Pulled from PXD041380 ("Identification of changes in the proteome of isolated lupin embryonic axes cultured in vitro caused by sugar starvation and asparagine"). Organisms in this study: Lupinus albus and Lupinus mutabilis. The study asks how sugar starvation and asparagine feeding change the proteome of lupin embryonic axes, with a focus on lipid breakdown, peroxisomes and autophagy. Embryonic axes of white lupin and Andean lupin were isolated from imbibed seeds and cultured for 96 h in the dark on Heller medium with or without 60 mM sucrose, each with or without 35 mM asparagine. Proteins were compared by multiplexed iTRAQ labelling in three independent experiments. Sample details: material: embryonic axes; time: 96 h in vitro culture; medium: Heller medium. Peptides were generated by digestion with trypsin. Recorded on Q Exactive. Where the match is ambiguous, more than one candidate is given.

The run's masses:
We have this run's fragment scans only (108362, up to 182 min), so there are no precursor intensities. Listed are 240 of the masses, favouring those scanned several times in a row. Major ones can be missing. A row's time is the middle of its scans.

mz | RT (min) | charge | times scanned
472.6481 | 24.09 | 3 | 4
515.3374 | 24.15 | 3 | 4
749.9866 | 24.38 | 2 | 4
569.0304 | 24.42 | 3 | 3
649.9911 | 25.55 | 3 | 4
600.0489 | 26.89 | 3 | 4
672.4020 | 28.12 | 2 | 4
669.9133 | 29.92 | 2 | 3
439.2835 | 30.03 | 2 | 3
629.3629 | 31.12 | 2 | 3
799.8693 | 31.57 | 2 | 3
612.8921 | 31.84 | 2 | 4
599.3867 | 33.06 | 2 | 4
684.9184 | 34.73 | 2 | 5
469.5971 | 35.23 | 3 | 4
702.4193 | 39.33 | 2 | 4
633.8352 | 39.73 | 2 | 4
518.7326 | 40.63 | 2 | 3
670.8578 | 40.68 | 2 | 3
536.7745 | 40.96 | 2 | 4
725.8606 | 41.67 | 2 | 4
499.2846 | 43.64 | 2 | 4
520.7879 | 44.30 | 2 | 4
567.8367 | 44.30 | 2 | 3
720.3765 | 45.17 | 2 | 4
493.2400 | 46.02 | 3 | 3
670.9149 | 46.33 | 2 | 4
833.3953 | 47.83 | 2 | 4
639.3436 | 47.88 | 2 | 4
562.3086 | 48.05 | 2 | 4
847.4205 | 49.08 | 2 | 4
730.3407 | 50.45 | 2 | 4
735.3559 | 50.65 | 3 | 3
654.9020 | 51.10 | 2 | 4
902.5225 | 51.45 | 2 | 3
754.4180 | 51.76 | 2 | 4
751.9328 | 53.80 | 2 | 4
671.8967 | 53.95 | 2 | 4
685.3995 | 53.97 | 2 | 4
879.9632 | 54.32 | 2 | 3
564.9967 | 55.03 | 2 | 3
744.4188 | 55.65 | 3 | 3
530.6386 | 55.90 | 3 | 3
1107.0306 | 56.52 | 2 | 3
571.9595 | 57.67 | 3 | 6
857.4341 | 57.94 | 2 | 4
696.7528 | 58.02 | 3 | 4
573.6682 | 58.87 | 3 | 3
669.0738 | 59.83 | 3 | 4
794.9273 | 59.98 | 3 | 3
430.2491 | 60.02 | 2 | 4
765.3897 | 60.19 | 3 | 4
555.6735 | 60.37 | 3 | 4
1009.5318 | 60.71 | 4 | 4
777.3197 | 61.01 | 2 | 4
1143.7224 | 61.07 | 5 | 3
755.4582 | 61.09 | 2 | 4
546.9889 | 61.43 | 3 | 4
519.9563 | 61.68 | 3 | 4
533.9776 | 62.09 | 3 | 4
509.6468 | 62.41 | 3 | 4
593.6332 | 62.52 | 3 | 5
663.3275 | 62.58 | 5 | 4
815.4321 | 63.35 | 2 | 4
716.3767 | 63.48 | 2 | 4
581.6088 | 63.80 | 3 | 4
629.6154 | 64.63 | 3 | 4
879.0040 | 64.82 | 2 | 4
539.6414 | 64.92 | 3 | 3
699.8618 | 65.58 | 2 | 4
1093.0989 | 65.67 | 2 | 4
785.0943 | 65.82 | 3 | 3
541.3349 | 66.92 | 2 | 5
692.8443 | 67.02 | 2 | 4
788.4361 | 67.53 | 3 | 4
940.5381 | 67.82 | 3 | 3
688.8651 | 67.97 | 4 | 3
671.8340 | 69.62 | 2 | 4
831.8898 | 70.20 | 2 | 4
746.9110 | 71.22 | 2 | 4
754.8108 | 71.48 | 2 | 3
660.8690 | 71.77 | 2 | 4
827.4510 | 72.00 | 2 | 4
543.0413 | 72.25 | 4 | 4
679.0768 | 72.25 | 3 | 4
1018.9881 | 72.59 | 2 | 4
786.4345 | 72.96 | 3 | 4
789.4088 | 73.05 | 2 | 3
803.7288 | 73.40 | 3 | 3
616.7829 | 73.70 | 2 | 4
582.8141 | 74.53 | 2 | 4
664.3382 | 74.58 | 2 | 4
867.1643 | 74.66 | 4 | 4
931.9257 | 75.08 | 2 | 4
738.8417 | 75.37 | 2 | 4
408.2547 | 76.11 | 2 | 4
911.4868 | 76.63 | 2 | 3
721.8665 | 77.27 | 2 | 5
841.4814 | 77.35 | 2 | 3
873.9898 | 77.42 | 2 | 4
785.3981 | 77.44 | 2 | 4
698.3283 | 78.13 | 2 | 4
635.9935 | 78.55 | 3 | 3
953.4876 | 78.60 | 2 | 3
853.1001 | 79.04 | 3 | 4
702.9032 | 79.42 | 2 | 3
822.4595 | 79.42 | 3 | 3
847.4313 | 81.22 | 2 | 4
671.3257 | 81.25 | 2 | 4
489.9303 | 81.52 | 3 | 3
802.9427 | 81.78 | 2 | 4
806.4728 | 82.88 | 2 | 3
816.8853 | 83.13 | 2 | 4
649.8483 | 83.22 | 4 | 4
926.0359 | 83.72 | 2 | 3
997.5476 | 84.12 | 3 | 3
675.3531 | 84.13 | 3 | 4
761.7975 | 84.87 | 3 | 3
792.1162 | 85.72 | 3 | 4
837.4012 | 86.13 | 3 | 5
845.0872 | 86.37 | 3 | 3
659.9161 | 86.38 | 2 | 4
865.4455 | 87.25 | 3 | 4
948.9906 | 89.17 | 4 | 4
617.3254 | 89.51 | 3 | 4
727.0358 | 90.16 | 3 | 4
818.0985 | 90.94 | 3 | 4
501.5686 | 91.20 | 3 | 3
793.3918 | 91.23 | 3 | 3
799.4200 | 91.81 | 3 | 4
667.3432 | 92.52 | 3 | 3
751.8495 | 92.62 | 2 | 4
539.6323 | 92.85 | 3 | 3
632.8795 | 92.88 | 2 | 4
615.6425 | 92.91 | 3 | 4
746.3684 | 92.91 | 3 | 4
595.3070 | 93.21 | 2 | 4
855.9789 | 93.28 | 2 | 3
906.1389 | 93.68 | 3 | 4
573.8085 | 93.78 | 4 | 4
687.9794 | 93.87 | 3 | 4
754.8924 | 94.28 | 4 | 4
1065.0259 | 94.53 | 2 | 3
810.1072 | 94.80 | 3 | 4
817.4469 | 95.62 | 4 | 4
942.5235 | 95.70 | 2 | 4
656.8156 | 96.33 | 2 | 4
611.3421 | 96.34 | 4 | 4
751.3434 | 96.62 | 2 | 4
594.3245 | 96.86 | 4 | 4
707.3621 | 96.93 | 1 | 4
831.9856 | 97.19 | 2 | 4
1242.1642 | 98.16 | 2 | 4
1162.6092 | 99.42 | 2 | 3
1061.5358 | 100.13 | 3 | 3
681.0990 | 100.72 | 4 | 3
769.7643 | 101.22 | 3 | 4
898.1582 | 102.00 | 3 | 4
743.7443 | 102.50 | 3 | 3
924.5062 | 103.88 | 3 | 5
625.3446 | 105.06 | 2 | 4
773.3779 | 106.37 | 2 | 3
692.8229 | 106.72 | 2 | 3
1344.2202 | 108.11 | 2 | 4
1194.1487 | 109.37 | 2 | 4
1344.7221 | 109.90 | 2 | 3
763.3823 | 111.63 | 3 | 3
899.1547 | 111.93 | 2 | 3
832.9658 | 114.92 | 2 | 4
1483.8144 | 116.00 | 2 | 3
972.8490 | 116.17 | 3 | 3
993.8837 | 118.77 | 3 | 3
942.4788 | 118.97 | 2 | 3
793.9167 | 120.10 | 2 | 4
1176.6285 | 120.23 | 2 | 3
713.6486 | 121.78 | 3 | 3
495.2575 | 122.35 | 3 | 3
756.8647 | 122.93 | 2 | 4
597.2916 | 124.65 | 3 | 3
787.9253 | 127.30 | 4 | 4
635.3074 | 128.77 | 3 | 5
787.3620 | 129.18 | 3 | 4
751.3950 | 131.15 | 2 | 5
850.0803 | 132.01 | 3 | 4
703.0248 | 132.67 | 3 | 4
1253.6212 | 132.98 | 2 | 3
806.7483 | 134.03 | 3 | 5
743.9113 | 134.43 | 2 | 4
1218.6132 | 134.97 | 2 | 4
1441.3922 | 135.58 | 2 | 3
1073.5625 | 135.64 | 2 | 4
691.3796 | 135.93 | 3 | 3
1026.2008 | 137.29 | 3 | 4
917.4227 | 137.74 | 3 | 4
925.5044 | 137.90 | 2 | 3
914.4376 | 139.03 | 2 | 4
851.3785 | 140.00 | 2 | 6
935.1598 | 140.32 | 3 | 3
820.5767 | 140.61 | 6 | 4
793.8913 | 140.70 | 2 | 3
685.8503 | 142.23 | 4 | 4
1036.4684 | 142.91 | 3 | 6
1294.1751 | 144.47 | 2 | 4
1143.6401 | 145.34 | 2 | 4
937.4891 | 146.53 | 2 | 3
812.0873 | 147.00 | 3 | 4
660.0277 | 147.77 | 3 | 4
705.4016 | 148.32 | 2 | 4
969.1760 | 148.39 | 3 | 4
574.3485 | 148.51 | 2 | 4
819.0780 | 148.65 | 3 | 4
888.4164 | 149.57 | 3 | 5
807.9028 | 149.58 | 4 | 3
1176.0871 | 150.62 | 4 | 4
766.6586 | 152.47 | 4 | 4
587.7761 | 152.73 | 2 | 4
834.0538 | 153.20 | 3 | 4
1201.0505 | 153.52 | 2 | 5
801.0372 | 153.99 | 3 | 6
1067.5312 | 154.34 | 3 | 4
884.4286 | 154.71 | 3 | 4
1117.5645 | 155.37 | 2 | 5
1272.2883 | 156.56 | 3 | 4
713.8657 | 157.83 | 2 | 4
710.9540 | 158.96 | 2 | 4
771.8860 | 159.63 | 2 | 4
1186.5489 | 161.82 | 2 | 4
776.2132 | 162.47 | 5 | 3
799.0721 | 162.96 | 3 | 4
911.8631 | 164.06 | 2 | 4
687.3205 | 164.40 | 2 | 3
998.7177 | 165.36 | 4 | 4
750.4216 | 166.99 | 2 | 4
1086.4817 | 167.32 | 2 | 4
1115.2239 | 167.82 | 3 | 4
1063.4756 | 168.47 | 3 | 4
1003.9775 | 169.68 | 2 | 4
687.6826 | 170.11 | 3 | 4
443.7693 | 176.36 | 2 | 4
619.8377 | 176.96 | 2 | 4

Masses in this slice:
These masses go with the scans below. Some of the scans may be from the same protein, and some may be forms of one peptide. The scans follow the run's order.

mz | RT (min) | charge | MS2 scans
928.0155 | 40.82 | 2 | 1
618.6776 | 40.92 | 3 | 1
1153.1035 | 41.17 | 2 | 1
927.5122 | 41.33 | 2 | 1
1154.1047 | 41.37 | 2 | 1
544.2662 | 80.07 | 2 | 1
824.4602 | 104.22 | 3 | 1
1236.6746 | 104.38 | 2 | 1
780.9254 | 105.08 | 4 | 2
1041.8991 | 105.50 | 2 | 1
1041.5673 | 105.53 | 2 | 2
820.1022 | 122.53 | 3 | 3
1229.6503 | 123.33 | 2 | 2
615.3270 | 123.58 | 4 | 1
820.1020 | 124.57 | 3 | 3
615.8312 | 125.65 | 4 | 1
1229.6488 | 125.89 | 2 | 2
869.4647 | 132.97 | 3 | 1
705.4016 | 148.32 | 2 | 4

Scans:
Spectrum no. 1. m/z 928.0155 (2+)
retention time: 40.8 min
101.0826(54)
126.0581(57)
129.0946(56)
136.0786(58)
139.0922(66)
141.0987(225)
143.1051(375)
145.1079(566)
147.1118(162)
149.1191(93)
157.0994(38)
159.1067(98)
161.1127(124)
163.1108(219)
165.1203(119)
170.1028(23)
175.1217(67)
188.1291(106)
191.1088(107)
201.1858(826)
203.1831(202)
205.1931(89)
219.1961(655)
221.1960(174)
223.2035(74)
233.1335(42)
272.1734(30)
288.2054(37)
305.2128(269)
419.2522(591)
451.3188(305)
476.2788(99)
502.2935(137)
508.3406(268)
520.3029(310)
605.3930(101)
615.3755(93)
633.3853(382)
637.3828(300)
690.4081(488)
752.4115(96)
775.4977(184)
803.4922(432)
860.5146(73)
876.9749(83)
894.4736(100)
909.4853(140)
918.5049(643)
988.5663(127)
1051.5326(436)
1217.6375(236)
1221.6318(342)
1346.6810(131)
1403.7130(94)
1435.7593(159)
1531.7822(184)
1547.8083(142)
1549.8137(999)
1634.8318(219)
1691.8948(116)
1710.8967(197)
Putative peptide: [iTRAQ8plex]-NTLGIGQNDEGK[iTRAQ8plex] via the M+1 peak, almost certain
Protein: Uncharacterized protein (LLUT_LOCUS9840, A0AAV1WHJ5, Lupinus luteus)
Peak assignments: 305.2128 (intact tag); 419.2522 (b1); 451.3188 (y1); 502.2935 (b2-H2O); 508.3406 (y2); 520.3029 (b2); 605.3930 (a3); 615.3755 (b3-H2O); 633.3853 (b3); 637.3828 (y3); 690.4081 (b4); 752.4115 (y4); 775.4977 (a5); 803.4922 (b5); 860.5146 (b6); 918.5049 (p-H2O++); 988.5663 (b7); 1051.5326 (y7); 1217.6375 (b9); 1221.6318 (y9); 1346.6810 (b10); 1403.7130 (b11); 1435.7593 (y11)

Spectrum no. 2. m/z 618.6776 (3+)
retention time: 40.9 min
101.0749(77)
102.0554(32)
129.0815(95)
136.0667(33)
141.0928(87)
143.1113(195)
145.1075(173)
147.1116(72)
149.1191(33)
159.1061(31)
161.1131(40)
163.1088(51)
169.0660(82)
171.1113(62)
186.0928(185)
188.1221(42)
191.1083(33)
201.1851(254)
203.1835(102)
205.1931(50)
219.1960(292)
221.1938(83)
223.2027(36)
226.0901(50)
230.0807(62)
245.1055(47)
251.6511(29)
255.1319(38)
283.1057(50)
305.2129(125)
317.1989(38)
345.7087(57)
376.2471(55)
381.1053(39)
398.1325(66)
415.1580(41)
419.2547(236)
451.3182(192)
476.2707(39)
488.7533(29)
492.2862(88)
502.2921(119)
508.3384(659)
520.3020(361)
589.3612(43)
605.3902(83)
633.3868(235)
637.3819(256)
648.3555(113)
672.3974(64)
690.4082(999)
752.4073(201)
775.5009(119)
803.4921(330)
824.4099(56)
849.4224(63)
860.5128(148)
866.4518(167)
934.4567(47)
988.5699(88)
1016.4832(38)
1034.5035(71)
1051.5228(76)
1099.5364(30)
Putative peptide: [iTRAQ8plex]-NTLGIGQNDEGK[iTRAQ8plex], almost certain
Protein: Uncharacterized protein (LLUT_LOCUS9840, A0AAV1WHJ5, Lupinus luteus)
Peak assignments: 102.0554 (Imm-E); 171.1113 (internal LG); 305.2129 (intact tag); 415.1580 (internal GQND); 419.2547 (b1); 451.3182 (y1); 488.7533 (y6-H2O++); 502.2921 (b2-H2O); 508.3384 (y2); 520.3020 (b2); 605.3902 (a3); 633.3868 (b3); 637.3819 (y3); 672.3974 (b4-H2O); 690.4082 (b4); 752.4073 (y4); 775.5009 (a5); 803.4921 (b5); 849.4224 (y5-NH3); 860.5128 (b6); 866.4518 (y5); 988.5699 (b7); 1034.5035 (y7-NH3); 1051.5228 (y7)

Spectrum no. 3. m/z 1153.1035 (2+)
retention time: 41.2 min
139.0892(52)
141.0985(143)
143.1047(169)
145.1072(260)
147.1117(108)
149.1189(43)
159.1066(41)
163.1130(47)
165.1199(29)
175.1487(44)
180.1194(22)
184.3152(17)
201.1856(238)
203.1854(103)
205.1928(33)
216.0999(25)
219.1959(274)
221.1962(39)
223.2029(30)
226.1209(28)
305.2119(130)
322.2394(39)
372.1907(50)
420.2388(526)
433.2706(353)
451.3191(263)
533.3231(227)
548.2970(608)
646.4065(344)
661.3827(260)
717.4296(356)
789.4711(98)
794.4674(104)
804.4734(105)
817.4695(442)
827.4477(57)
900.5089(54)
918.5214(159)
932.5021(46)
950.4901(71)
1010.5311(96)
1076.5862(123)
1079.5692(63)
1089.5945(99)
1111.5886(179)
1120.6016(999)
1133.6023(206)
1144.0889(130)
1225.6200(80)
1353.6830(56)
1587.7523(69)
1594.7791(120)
Putative peptide: [iTRAQ8plex]-DLLASM[Oxidation]QSQSESQQK[iTRAQ8plex] via the M+1 peak, almost certain
Protein: 26S proteasome non-ATPase regulatory subunit 4 homolog (Lalb_Chr09g0321661, A0A6A4PYH7, Lupinus albus)
Peak assignments: 305.2119 (intact tag); 420.2388 (b1); 451.3191 (y1); 533.3231 (b2); 646.4065 (b3); 794.4674 (y4); 804.4734 (b5); 1010.5311 (y6); 1079.5692 (b7); 1120.6016 (y7-H2O); 1144.0889 (p-NH3++); 1225.6200 (y8); 1353.6830 (y9); 1587.7523 (y11)

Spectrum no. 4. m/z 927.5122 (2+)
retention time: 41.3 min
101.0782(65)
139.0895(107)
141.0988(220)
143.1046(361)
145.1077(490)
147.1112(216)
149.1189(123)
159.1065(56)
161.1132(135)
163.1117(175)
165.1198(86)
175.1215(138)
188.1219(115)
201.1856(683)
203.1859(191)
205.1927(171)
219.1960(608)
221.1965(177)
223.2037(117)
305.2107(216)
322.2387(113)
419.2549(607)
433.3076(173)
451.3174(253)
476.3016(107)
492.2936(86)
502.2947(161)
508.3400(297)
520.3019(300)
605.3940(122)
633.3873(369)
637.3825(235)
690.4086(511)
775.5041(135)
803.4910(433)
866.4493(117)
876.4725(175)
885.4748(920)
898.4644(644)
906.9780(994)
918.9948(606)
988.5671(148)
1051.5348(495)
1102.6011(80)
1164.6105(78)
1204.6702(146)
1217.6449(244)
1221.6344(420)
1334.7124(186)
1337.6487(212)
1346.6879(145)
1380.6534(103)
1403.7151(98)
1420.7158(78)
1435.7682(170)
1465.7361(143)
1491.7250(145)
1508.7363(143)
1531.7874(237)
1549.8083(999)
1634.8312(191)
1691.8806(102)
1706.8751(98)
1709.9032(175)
Same neutral mass as scan 2, in a different charge state and at about the same time. Recurring here: that scan's b4, b5, b7, y1, y2, y3, y5 and y7.
Putative peptide: [iTRAQ8plex]-NTLGIGQNDEGK[iTRAQ8plex], almost certain
Protein: Uncharacterized protein (LLUT_LOCUS9840, A0AAV1WHJ5, Lupinus luteus)
Peak assignments: 305.2107 (intact tag); 419.2549 (b1); 433.3076 (y1-H2O); 451.3174 (y1); 502.2947 (b2-H2O); 508.3400 (y2); 520.3019 (b2); 605.3940 (a3); 633.3873 (b3); 637.3825 (y3); 690.4086 (b4); 803.4910 (b5); 866.4493 (y5); 918.9948 (p-NH3++); 988.5671 (b7); 1051.5348 (y7); 1102.6011 (b8); 1164.6105 (y8); 1217.6449 (b9); 1221.6344 (y9); 1334.7124 (y10); 1346.6879 (b10); 1403.7151 (b11); 1435.7682 (y11)

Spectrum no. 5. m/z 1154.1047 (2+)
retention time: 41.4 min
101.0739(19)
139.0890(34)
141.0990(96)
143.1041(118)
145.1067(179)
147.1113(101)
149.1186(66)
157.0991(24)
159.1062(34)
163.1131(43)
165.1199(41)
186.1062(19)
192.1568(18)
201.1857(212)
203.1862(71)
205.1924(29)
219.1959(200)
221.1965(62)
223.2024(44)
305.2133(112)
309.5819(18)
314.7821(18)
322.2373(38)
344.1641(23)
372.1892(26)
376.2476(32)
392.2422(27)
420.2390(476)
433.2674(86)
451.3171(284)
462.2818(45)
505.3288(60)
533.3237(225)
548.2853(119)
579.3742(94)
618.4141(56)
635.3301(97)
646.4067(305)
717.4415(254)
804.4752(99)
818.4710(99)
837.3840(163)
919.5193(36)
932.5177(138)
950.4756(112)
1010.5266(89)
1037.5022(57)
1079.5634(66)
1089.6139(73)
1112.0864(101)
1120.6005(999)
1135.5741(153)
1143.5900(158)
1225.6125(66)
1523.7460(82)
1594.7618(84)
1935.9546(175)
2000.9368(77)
Putative peptide: [iTRAQ8plex]-DLLASM[Oxidation]QSQSESQQK[iTRAQ8plex] via the M+3 peak, almost certain
Protein: 26S proteasome non-ATPase regulatory subunit 4 homolog (Lalb_Chr09g0321661, A0A6A4PYH7, Lupinus albus)
Peak assignments: 305.2133 (intact tag); 392.2422 (a1); 420.2390 (b1); 451.3171 (y1); 505.3288 (a2); 533.3237 (b2); 579.3742 (y2); 618.4141 (a3); 646.4067 (b3); 717.4415 (b4); 804.4752 (b5); 1010.5266 (y6); 1079.5634 (b7); 1120.6005 (y7-H2O); 1143.5900 (p-H2O++); 1523.7460 (y11-CH4SO)

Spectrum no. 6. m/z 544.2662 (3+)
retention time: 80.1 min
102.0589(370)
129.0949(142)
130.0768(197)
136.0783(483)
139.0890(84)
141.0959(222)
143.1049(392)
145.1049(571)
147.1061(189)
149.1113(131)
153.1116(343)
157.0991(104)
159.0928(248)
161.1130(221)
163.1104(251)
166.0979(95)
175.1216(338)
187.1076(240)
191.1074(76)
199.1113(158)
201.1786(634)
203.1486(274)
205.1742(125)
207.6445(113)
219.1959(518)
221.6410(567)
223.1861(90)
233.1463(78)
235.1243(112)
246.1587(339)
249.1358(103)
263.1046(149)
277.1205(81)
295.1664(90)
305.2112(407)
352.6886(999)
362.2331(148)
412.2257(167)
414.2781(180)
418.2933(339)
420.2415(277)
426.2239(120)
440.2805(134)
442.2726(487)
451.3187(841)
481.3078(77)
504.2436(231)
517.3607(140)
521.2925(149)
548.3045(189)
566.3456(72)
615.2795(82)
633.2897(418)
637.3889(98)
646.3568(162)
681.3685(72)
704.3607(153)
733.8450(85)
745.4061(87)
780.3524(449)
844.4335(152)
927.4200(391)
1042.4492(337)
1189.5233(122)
Putative peptide: [iTRAQ8plex]-HFDFFEEEAR, almost certain
Protein: glycine--tRNA ligase (Lalb_Chr07g0195401, A0A6A4QBR9, Lupinus albus)
Peak assignments: 175.1216 (y1); 221.6410 (b1++); 246.1587 (y2); 352.6886 (b3++); 414.2781 (a1); 426.2239 (b4++); 442.2726 (b1); 504.2436 (y4); 615.2795 (y5-H2O); 633.2897 (y5); 704.3607 (b3); 780.3524 (y6); 927.4200 (y7); 1042.4492 (y8); 1189.5233 (y9)

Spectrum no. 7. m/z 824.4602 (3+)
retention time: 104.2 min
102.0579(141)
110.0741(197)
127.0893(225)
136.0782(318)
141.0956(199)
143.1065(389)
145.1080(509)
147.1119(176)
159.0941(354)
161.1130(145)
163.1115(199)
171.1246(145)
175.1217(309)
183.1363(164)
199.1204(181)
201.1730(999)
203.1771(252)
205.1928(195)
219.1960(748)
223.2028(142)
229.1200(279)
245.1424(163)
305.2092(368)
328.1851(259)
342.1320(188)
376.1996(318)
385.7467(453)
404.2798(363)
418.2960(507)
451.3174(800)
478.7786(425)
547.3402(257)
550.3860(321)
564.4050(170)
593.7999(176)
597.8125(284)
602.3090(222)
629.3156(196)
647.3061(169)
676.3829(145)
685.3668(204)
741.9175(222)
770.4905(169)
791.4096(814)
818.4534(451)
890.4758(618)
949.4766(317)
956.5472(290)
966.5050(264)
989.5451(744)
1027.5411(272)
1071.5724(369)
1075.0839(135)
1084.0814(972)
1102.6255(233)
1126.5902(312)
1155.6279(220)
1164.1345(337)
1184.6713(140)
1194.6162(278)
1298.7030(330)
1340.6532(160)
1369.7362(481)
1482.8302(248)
Putative peptide: [iTRAQ8plex]-LEEDVVIANLDADK[iTRAQ8plex]YR, almost certain
Protein: protein disulfide-isomerase (Lalb_Chr02g0146691, A0A6A5N015, Lupinus albus)
Peak assignments: 136.0782 (Imm-Y); 175.1217 (y1); 385.7467 (y3++); 418.2960 (b1); 478.7786 (y5++); 547.3402 (b2); 676.3829 (b3); 685.3668 (y9++); 741.9175 (y10++); 770.4905 (y3); 791.4096 (b4); 818.4534 (p-H2O+++); 890.4758 (b5); 956.5472 (y5); 989.5451 (b6); 1027.5411 (y15++); 1071.5724 (y6); 1102.6255 (b7); 1184.6713 (y7); 1298.7030 (y8); 1369.7362 (y9); 1482.8302 (y10)

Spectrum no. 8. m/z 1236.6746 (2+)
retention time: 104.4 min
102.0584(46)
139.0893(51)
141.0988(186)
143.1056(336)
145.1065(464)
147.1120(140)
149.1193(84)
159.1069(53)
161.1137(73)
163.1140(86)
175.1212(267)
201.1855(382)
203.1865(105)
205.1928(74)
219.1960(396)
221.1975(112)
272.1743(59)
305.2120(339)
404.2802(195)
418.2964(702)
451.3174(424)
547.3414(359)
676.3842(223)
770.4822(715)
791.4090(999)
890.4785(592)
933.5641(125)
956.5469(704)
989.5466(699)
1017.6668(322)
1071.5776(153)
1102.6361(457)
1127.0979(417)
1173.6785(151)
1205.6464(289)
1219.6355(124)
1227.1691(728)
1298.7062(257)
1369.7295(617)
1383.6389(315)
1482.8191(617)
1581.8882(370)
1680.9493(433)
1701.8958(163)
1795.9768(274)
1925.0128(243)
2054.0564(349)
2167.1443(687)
Putative peptide: [iTRAQ8plex]-LEEDVVIANLDADK[iTRAQ8plex]YR via the M+1 peak, highly likely
Protein: protein disulfide-isomerase (Lalb_Chr02g0146691, A0A6A5N015, Lupinus albus)
Peak assignments: 175.1212 (y1); 305.2120 (intact tag); 418.2964 (b1); 547.3414 (b2); 676.3842 (b3); 770.4822 (y3); 791.4090 (b4); 890.4785 (b5); 956.5469 (y5); 989.5466 (b6); 1071.5776 (y6); 1102.6361 (b7); 1173.6785 (b8); 1227.1691 (p-H2O++); 1298.7062 (y8); 1369.7295 (y9); 1482.8191 (y10); 1581.8882 (y11); 1680.9493 (y12); 1701.8958 (b13); 1795.9768 (y13); 1925.0128 (y14); 2054.0564 (y15)

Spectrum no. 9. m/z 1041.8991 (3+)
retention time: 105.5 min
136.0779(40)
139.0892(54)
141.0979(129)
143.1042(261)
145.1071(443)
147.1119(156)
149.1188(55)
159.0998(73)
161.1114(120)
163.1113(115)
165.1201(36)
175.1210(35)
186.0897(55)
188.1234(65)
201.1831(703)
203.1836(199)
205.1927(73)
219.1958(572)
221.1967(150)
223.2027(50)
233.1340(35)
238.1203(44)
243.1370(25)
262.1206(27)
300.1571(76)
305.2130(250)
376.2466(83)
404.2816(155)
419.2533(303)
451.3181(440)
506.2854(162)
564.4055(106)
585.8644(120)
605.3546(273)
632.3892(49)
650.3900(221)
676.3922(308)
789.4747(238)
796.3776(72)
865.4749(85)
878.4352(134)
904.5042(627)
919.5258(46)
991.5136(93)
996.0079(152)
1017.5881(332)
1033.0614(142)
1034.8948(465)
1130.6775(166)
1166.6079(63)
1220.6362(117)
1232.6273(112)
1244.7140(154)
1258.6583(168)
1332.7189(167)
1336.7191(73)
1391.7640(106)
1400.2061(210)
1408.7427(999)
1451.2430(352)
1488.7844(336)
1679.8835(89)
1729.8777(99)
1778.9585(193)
Putative peptide: [iTRAQ8plex]-NSVALDIINFGEEDEGK[iTRAQ8plex]TEK[iTRAQ8plex] via the M+3 peak, almost certain
Protein: 26S proteasome non-ATPase regulatory subunit 4 homolog (Lalb_Chr09g0321661, A0A6A4PYH7, Lupinus albus)
Peak assignments: 300.1571 (internal ALD); 305.2130 (intact tag); 419.2533 (b1); 451.3181 (y1); 506.2854 (b2); 585.8644 (y5++); 605.3546 (b3); 650.3900 (y6++); 676.3922 (b4); 789.4747 (b5); 904.5042 (b6); 996.0079 (y12++); 1017.5881 (b7); 1034.8948 (p-H2O+++); 1130.6775 (b8); 1166.6079 (y15++); 1220.6362 (b17++); 1244.7140 (b9); 1258.6583 (y17++); 1391.7640 (b10); 1729.8777 (y10)

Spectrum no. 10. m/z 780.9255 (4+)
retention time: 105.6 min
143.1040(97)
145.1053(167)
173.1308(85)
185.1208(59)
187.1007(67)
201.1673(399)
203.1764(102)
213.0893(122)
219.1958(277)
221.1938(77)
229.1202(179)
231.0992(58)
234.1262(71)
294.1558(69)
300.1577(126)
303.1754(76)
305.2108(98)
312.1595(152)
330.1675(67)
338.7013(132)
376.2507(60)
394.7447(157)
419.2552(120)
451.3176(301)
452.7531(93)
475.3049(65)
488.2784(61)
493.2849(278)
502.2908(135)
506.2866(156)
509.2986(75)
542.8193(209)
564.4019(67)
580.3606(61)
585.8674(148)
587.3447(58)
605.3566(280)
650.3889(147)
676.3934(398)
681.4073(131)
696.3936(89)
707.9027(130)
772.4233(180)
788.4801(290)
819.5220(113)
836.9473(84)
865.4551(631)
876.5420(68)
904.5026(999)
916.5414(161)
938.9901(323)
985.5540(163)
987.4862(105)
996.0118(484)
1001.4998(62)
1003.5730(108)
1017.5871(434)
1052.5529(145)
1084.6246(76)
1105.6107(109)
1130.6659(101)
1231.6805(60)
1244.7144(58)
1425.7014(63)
Putative peptide: [iTRAQ8plex]-NSVALDIINFGEEDEGK[iTRAQ8plex]TEK[iTRAQ8plex], almost certain
Protein: 26S proteasome non-ATPase regulatory subunit 4 homolog (Lalb_Chr09g0321661, A0A6A4PYH7, Lupinus albus)
Peak assignments: 229.1202 (internal LD); 231.0992 (internal TE); 300.1577 (internal ALD); 305.2108 (intact tag); 419.2552 (b1); 451.3176 (y1); 488.2784 (b2-H2O); 506.2866 (b2); 580.3606 (y2); 585.8674 (y5++); 587.3447 (b3-H2O); 605.3566 (b3); 650.3889 (y6++); 676.3934 (b4); 681.4073 (y3); 707.9027 (y7++); 772.4233 (y8++); 836.9473 (y9++); 865.4551 (y10++); 904.5026 (b6); 938.9901 (y11++); 996.0118 (y12++); 1017.5871 (b7); 1052.5529 (y13++); 1130.6659 (b8); 1244.7144 (b9)

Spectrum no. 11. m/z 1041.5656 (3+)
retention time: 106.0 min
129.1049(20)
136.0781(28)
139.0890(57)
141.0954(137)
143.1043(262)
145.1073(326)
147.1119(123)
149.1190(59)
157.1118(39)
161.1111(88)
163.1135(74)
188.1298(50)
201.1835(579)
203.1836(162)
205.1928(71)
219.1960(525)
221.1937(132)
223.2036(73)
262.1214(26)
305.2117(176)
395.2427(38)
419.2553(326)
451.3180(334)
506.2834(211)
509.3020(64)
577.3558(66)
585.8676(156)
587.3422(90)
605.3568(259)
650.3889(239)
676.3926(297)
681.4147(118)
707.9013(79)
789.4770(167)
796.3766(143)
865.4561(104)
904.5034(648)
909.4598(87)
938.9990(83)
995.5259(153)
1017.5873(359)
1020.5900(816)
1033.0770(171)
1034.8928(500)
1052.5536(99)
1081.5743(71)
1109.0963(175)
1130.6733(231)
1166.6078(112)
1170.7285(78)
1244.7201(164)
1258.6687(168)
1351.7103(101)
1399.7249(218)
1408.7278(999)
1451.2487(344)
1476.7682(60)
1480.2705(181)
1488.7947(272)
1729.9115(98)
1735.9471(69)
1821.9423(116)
Putative peptide: [iTRAQ8plex]-NSVALDIINFGEEDEGK[iTRAQ8plex]TEK[iTRAQ8plex] via the M+2 peak, almost certain
Protein: 26S proteasome non-ATPase regulatory subunit 4 homolog (Lalb_Chr09g0321661, A0A6A4PYH7, Lupinus albus)
Peak assignments: 305.2117 (intact tag); 419.2553 (b1); 451.3180 (y1); 506.2834 (b2); 577.3558 (a3); 585.8676 (y5++); 587.3422 (b3-H2O); 605.3568 (b3); 650.3889 (y6++); 676.3926 (b4); 681.4147 (y3); 707.9013 (y7++); 789.4770 (b5); 865.4561 (y10++); 904.5034 (b6); 938.9990 (y11++); 1017.5873 (b7); 1034.8928 (p-H2O+++); 1052.5536 (y13++); 1109.0963 (y14++); 1130.6733 (b8); 1166.6078 (y15++); 1170.7285 (y5); 1244.7201 (b9); 1258.6687 (y17++); 1351.7103 (y19++); 1729.9115 (y10)

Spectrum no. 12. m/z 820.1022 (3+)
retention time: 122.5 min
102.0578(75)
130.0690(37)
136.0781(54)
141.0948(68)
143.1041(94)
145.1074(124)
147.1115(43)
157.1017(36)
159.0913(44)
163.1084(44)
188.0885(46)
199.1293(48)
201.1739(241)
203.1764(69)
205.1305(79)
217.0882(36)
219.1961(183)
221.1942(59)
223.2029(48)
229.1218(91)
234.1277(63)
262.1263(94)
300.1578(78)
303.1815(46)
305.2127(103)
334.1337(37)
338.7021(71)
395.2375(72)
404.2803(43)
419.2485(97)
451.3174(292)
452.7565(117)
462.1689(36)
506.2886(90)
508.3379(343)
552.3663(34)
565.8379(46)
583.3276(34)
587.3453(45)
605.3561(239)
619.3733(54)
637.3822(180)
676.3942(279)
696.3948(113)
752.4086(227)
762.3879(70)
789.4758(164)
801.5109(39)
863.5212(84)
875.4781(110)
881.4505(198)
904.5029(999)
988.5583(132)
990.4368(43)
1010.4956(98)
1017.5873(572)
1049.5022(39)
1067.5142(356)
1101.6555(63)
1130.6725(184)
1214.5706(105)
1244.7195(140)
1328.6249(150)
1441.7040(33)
Relative to scan 10, the neutral mass is about 662.39 Da lighter. The peaks in common include scan 10's b2, b3, b4, b6, b7, b8, b9 and y1.
Putative peptide: [iTRAQ8plex]-NSVALDIINFGEEDEGK[iTRAQ8plex], almost certain
Protein: 26S proteasome non-ATPase regulatory subunit 4 homolog (Lalb_Chr09g0321661, A0A6A4PYH7, Lupinus albus)
Peak assignments: 300.1578 (internal ALD); 305.2127 (intact tag); 451.3174 (y1); 506.2886 (b2); 508.3379 (y2); 587.3453 (b3-H2O); 605.3561 (b3); 619.3733 (y3-H2O); 637.3822 (y3); 676.3942 (b4); 752.4086 (y4); 789.4758 (b5); 881.4505 (y5); 904.5029 (b6); 1010.4956 (y6); 1017.5873 (b7); 1049.5022 (y7-H2O); 1067.5142 (y7); 1130.6725 (b8); 1214.5706 (y8); 1244.7195 (b9); 1328.6249 (y9); 1441.7040 (y10)

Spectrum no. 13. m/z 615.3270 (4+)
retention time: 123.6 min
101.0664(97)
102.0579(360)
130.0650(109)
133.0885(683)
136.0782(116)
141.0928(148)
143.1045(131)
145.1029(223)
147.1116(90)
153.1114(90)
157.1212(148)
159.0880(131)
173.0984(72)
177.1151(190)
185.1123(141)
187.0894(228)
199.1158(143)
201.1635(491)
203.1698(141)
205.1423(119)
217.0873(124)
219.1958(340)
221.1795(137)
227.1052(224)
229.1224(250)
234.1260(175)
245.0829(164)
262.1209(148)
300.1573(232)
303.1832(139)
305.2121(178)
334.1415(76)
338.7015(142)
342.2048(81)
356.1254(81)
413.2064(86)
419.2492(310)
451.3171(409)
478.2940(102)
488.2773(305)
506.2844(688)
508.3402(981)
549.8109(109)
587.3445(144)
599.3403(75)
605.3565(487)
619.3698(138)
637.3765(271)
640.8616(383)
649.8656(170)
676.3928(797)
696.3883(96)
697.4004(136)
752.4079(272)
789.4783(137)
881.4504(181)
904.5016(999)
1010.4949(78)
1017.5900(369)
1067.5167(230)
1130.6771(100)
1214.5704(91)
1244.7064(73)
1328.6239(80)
The same neutral mass as scan 12, in a different charge state. The peaks in common include that scan's y2, y3, y4, y5, y6, y7, y8 and y9.
Putative peptide: [iTRAQ8plex]-NSVALDIINFGEEDEGK[iTRAQ8plex], almost certain
Protein: 26S proteasome non-ATPase regulatory subunit 4 homolog (Lalb_Chr09g0321661, A0A6A4PYH7, Lupinus albus)
Peak assignments: 300.1573 (internal ALD); 305.2121 (intact tag); 334.1415 (internal FGE); 342.2048 (internal LDI); 419.2492 (b1); 451.3171 (y1); 478.2940 (a2); 488.2773 (b2-H2O); 506.2844 (b2); 508.3402 (y2); 587.3445 (b3-H2O); 605.3565 (b3); 619.3698 (y3-H2O); 637.3765 (y3); 676.3928 (b4); 752.4079 (y4); 789.4783 (b5); 881.4504 (y5); 904.5016 (b6); 1010.4949 (y6); 1017.5900 (b7); 1067.5167 (y7); 1130.6771 (b8); 1214.5704 (y8); 1244.7064 (b9); 1328.6239 (y9)

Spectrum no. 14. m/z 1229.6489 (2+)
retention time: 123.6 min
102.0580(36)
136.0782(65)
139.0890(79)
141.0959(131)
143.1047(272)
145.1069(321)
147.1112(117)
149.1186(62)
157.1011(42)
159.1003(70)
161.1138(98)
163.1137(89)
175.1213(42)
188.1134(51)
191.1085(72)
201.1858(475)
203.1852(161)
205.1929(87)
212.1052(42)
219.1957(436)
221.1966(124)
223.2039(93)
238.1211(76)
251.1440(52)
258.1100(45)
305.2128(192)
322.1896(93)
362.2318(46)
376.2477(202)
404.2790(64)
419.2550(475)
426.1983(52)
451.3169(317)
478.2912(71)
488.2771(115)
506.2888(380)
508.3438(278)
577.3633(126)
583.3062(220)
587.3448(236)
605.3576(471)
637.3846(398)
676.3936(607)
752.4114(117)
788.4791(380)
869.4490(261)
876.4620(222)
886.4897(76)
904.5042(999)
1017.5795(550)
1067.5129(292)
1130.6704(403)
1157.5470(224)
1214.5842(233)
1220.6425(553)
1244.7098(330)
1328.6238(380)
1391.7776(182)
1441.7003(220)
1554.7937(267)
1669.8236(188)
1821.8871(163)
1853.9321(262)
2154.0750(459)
Same neutral mass as scan 12, at another charge. Recurring here: scan 12's y1, y2, y3, y4, y7, y8, y9 and y10.
Putative peptide: [iTRAQ8plex]-NSVALDIINFGEEDEGK[iTRAQ8plex], almost certain
Protein: 26S proteasome non-ATPase regulatory subunit 4 homolog (Lalb_Chr09g0321661, A0A6A4PYH7, Lupinus albus)
Peak assignments: 305.2128 (intact tag); 419.2550 (b1); 451.3169 (y1); 478.2912 (a2); 488.2771 (b2-H2O); 506.2888 (b2); 508.3438 (y2); 577.3633 (a3); 587.3448 (b3-H2O); 605.3576 (b3); 637.3846 (y3); 676.3936 (b4); 752.4114 (y4); 886.4897 (b6-H2O); 904.5042 (b6); 1017.5795 (b7); 1067.5129 (y7); 1130.6704 (b8); 1214.5842 (y8); 1220.6425 (p-H2O++); 1244.7098 (b9); 1328.6238 (y9); 1391.7776 (b10); 1441.7003 (y10); 1554.7937 (y11); 1669.8236 (y12); 1821.8871 (b14); 1853.9321 (y14)

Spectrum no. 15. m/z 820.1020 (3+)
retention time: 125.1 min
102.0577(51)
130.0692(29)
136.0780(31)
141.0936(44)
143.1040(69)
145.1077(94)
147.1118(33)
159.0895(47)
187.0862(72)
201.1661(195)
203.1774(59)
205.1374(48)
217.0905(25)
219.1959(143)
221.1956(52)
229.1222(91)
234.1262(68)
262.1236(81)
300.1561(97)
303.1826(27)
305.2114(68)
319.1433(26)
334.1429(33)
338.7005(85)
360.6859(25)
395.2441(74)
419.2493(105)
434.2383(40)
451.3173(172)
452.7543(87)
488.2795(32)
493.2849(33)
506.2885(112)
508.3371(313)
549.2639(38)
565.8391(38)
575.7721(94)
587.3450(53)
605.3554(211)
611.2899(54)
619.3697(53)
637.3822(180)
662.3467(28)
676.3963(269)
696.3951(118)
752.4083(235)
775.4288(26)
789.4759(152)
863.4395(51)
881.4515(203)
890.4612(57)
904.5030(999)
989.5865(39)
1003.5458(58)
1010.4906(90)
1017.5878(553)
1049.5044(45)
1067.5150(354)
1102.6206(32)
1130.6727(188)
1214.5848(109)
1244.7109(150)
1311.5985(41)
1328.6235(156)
Same precursor as scan 12, but 3 min later. The peaks in common include scan 12's y2, y3, y4, y5, y6, y7, y8 and y9.
Putative peptide: [iTRAQ8plex]-NSVALDIINFGEEDEGK[iTRAQ8plex], almost certain
Protein: 26S proteasome non-ATPase regulatory subunit 4 homolog (Lalb_Chr09g0321661, A0A6A4PYH7, Lupinus albus)
Peak assignments: 300.1561 (internal ALD); 305.2114 (intact tag); 451.3173 (y1); 488.2795 (b2-H2O); 506.2885 (b2); 508.3371 (y2); 587.3450 (b3-H2O); 605.3554 (b3); 619.3697 (y3-H2O); 637.3822 (y3); 676.3963 (b4); 752.4083 (y4); 789.4759 (b5); 863.4395 (y5-H2O); 881.4515 (y5); 904.5030 (b6); 989.5865 (a7); 1010.4906 (y6); 1017.5878 (b7); 1049.5044 (y7-H2O); 1067.5150 (y7); 1130.6727 (b8); 1214.5848 (y8); 1244.7109 (b9); 1311.5985 (y9-NH3); 1328.6235 (y9)

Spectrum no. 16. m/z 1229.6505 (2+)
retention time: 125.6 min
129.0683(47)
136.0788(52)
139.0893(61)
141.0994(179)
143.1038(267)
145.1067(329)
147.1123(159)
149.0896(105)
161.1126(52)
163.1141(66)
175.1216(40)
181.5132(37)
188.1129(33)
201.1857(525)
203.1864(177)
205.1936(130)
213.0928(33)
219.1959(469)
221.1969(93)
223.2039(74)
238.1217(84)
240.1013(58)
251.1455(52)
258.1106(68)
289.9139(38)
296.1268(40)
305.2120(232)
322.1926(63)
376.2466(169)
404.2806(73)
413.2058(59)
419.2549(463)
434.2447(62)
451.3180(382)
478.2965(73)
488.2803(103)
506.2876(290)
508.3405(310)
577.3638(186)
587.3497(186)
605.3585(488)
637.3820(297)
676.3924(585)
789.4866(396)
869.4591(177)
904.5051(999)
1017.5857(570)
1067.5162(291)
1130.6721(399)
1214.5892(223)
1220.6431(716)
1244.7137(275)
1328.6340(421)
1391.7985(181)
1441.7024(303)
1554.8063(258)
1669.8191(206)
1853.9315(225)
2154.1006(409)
Same neutral mass as scan 12, at another charge, but 3 min later. Shared peaks include scan 12's b9, y1, y2, y3, y7, y8, y9 and y10.
Putative peptide: [iTRAQ8plex]-NSVALDIINFGEEDEGK[iTRAQ8plex], almost certain
Protein: 26S proteasome non-ATPase regulatory subunit 4 homolog (Lalb_Chr09g0321661, A0A6A4PYH7, Lupinus albus)
Peak assignments: 305.2120 (intact tag); 419.2549 (b1); 451.3180 (y1); 478.2965 (a2); 488.2803 (b2-H2O); 506.2876 (b2); 508.3405 (y2); 577.3638 (a3); 587.3497 (b3-H2O); 605.3585 (b3); 637.3820 (y3); 676.3924 (b4); 789.4866 (b5); 904.5051 (b6); 1017.5857 (b7); 1067.5162 (y7); 1130.6721 (b8); 1214.5892 (y8); 1220.6431 (p-H2O++); 1244.7137 (b9); 1328.6340 (y9); 1391.7985 (b10); 1441.7024 (y10); 1554.8063 (y11); 1669.8191 (y12); 1853.9315 (y14)

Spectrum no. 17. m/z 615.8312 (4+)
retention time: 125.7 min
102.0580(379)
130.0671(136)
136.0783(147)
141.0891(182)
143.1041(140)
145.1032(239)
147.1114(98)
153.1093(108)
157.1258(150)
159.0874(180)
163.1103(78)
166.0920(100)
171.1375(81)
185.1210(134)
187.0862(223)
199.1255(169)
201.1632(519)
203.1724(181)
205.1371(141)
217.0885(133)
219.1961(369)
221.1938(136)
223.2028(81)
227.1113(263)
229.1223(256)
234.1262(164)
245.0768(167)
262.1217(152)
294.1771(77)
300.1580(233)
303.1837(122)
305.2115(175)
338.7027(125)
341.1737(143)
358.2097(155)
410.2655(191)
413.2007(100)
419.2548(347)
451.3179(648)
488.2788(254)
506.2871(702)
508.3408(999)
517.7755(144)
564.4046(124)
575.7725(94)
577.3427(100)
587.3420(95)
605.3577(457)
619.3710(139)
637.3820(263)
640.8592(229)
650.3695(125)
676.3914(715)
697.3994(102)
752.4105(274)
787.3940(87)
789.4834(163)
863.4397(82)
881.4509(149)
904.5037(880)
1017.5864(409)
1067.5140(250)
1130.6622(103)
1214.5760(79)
Putative peptide: [iTRAQ8plex]-NSVALDIINFGEEDEGK[iTRAQ8plex] via the M+2 peak, highly likely
Protein: 26S proteasome non-ATPase regulatory subunit 4 homolog (Lalb_Chr09g0321661, A0A6A4PYH7, Lupinus albus)
Peak assignments: 245.0768 (internal ED); 305.2115 (intact tag); 419.2548 (b1); 451.3179 (y1); 488.2788 (b2-H2O); 506.2871 (b2); 508.3408 (y2); 587.3420 (b3-H2O); 605.3577 (b3); 619.3710 (y3-H2O); 637.3820 (y3); 676.3914 (b4); 752.4105 (y4); 789.4834 (b5); 863.4397 (y5-H2O); 881.4509 (y5); 904.5037 (b6); 1017.5864 (b7); 1067.5140 (y7); 1130.6622 (b8); 1214.5760 (y8)

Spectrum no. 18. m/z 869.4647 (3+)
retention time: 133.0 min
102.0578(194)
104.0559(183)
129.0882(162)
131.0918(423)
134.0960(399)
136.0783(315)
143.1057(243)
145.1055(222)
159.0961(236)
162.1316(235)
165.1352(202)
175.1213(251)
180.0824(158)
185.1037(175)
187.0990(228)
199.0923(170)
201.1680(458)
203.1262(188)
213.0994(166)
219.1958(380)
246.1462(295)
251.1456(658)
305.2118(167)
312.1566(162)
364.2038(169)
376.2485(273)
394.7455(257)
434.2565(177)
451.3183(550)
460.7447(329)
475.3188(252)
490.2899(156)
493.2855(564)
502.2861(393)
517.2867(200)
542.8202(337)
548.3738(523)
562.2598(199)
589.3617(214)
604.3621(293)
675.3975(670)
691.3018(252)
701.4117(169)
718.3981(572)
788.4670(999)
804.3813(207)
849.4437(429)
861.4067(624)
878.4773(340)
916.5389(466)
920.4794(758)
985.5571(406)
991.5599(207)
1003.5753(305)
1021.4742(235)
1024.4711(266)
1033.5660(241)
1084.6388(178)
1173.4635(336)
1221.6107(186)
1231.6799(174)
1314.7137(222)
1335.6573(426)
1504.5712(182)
Putative peptide: [iTRAQ8plex]-ELTTEIDN[Deamidated]NIEQISSYK[iTRAQ8plex], about even; alternatively [iTRAQ8plex]-ELTTEIDNN[Deamidated]IEQISSYK[iTRAQ8plex], less likely
Protein: Keratin, type I cytoskeletal 10 (KRT10, P13645, Homo sapiens) (or a close relative), a common contaminant, if the peptide is right
Peak assignments, taking the likeliest candidate: 305.2118 (intact tag); 434.2565 (b1); 451.3183 (y1); 701.4117 (y3); 878.4773 (b5); 991.5599 (b6); 1221.6107 (b8); 1335.6573 (b9)

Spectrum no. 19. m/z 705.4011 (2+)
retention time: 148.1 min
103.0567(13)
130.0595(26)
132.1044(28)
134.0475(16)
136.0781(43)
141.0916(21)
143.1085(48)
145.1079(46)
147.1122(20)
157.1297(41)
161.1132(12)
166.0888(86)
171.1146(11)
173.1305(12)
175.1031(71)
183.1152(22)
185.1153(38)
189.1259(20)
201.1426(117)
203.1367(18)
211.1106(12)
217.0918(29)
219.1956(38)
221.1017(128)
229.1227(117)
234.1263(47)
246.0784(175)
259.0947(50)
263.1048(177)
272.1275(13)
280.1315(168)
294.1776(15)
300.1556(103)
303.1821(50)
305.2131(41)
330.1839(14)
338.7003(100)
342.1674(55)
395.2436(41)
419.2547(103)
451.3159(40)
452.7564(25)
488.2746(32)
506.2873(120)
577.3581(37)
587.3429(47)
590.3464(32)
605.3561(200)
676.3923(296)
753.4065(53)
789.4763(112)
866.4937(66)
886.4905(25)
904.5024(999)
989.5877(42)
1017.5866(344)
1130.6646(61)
Compared with scan 13, this peptide measures about 1048.49 Da lighter. Shared peaks include scan 13's b1, b2, b3, b4, b5, b6, b7 and b8. Shifted by that mass: scan 13's y9 to 280.1315 (y2 here).
Putative peptide: [iTRAQ8plex]-NSVALDIINF, almost certain
Protein: 26S proteasome non-ATPase regulatory subunit 4 homolog (Lalb_Chr09g0321661, A0A6A4PYH7, Lupinus albus)
Peak assignments: 166.0888 (y1); 171.1146 (internal VA); 263.1048 (y2-NH3); 280.1315 (y2); 300.1556 (internal ALD); 305.2131 (intact tag); 419.2547 (b1); 488.2746 (b2-H2O); 506.2873 (b2); 577.3581 (a3); 587.3429 (b3-H2O); 605.3561 (b3); 676.3923 (b4); 789.4763 (b5); 886.4905 (b6-H2O); 904.5024 (b6); 989.5877 (a7); 1017.5866 (b7); 1130.6646 (b8)

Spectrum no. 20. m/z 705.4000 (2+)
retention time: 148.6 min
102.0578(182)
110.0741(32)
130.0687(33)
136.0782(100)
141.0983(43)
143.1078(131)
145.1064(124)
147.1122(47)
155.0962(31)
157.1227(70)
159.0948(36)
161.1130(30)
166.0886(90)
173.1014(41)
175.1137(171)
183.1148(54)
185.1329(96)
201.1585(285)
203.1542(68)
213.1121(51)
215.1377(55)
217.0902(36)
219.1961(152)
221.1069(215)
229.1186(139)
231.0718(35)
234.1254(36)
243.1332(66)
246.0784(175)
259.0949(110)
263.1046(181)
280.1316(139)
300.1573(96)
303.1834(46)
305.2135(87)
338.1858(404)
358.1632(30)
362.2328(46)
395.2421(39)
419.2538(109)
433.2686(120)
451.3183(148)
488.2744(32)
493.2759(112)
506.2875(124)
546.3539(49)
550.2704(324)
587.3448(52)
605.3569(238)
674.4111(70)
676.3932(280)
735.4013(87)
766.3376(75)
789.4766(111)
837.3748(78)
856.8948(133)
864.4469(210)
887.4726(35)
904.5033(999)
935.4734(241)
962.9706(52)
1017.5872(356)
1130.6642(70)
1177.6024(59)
Same precursor as scan 19. Recurring here: that scan's b3, b4, b5, b6, b7, b8, y1 and y2.
Putative peptide: [iTRAQ8plex]-NSVALDIINF, almost certain
Protein: 26S proteasome non-ATPase regulatory subunit 4 homolog (Lalb_Chr09g0321661, A0A6A4PYH7, Lupinus albus)
Peak assignments: 166.0886 (y1); 263.1046 (y2-NH3); 280.1316 (y2); 300.1573 (internal ALD); 305.2135 (intact tag); 419.2538 (b1); 488.2744 (b2-H2O); 506.2875 (b2); 587.3448 (b3-H2O); 605.3569 (b3); 676.3932 (b4); 789.4766 (b5); 887.4726 (b6-NH3); 904.5033 (b6); 1017.5872 (b7); 1130.6642 (b8)

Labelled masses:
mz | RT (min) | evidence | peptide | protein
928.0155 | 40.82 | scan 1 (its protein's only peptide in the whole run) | [iTRAQ8plex]-NTLGIGQNDEGK[iTRAQ8plex] via the M+1 peak | Uncharacterized protein (A0AAV1WHJ5) (rests on one peptide)
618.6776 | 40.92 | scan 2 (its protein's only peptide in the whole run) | [iTRAQ8plex]-NTLGIGQNDEGK[iTRAQ8plex] | Uncharacterized protein (A0AAV1WHJ5) (rests on one peptide)
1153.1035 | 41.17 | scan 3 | [iTRAQ8plex]-DLLASM[Oxidation]QSQSESQQK[iTRAQ8plex] via the M+1 peak | 26S proteasome non-ATPase regulatory subunit 4 homolog (A0A6A4PYH7)
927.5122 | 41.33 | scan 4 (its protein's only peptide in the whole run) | [iTRAQ8plex]-NTLGIGQNDEGK[iTRAQ8plex] | Uncharacterized protein (A0AAV1WHJ5) (rests on one peptide)
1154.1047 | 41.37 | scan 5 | [iTRAQ8plex]-DLLASM[Oxidation]QSQSESQQK[iTRAQ8plex] via the M+3 peak | 26S proteasome non-ATPase regulatory subunit 4 homolog (A0A6A4PYH7)
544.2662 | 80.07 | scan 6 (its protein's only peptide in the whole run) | [iTRAQ8plex]-HFDFFEEEAR | glycine--tRNA ligase (A0A6A4QBR9) (rests on one peptide)
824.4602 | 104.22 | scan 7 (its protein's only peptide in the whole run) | [iTRAQ8plex]-LEEDVVIANLDADK[iTRAQ8plex]YR | protein disulfide-isomerase (A0A6A5N015) (rests on one peptide)
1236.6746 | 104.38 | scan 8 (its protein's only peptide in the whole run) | [iTRAQ8plex]-LEEDVVIANLDADK[iTRAQ8plex]YR via the M+1 peak | protein disulfide-isomerase (A0A6A5N015) (rests on one peptide)
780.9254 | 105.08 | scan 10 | [iTRAQ8plex]-NSVALDIINFGEEDEGK[iTRAQ8plex]TEK[iTRAQ8plex] | 26S proteasome non-ATPase regulatory subunit 4 homolog (A0A6A4PYH7)
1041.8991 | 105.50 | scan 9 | [iTRAQ8plex]-NSVALDIINFGEEDEGK[iTRAQ8plex]TEK[iTRAQ8plex] via the M+3 peak | 26S proteasome non-ATPase regulatory subunit 4 homolog (A0A6A4PYH7)
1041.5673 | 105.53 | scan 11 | [iTRAQ8plex]-NSVALDIINFGEEDEGK[iTRAQ8plex]TEK[iTRAQ8plex] via the M+2 peak | 26S proteasome non-ATPase regulatory subunit 4 homolog (A0A6A4PYH7)
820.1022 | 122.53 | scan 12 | [iTRAQ8plex]-NSVALDIINFGEEDEGK[iTRAQ8plex] | 26S proteasome non-ATPase regulatory subunit 4 homolog (A0A6A4PYH7)
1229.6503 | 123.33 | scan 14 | [iTRAQ8plex]-NSVALDIINFGEEDEGK[iTRAQ8plex] | 26S proteasome non-ATPase regulatory subunit 4 homolog (A0A6A4PYH7)
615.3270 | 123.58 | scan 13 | [iTRAQ8plex]-NSVALDIINFGEEDEGK[iTRAQ8plex] | 26S proteasome non-ATPase regulatory subunit 4 homolog (A0A6A4PYH7)
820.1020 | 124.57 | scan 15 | [iTRAQ8plex]-NSVALDIINFGEEDEGK[iTRAQ8plex] | 26S proteasome non-ATPase regulatory subunit 4 homolog (A0A6A4PYH7)
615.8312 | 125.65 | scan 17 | [iTRAQ8plex]-NSVALDIINFGEEDEGK[iTRAQ8plex] via the M+2 peak | 26S proteasome non-ATPase regulatory subunit 4 homolog (A0A6A4PYH7)
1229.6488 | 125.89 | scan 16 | [iTRAQ8plex]-NSVALDIINFGEEDEGK[iTRAQ8plex] | 26S proteasome non-ATPase regulatory subunit 4 homolog (A0A6A4PYH7)
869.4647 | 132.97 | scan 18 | [iTRAQ8plex]-ELTTEIDN[Deamidated]NIEQISSYK[iTRAQ8plex] (uncertain) | KRT10 of Homo sapiens (or a close relative), a contaminant, if the peptide is right
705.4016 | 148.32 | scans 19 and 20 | [iTRAQ8plex]-NSVALDIINF | 26S proteasome non-ATPase regulatory subunit 4 homolog (A0A6A4PYH7)

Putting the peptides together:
- Scans 3, 5, 9, 10, 11, 12, 13, 14, 15, 16, 17, 19 and 20: 4 peptides of 26S proteasome non-ATPase regulatory subunit 4 homolog (Lalb_Chr09g0321661, A0A6A4PYH7, Lupinus albus). These scans cover residues 135-154 and 379-393 of its 406 residues.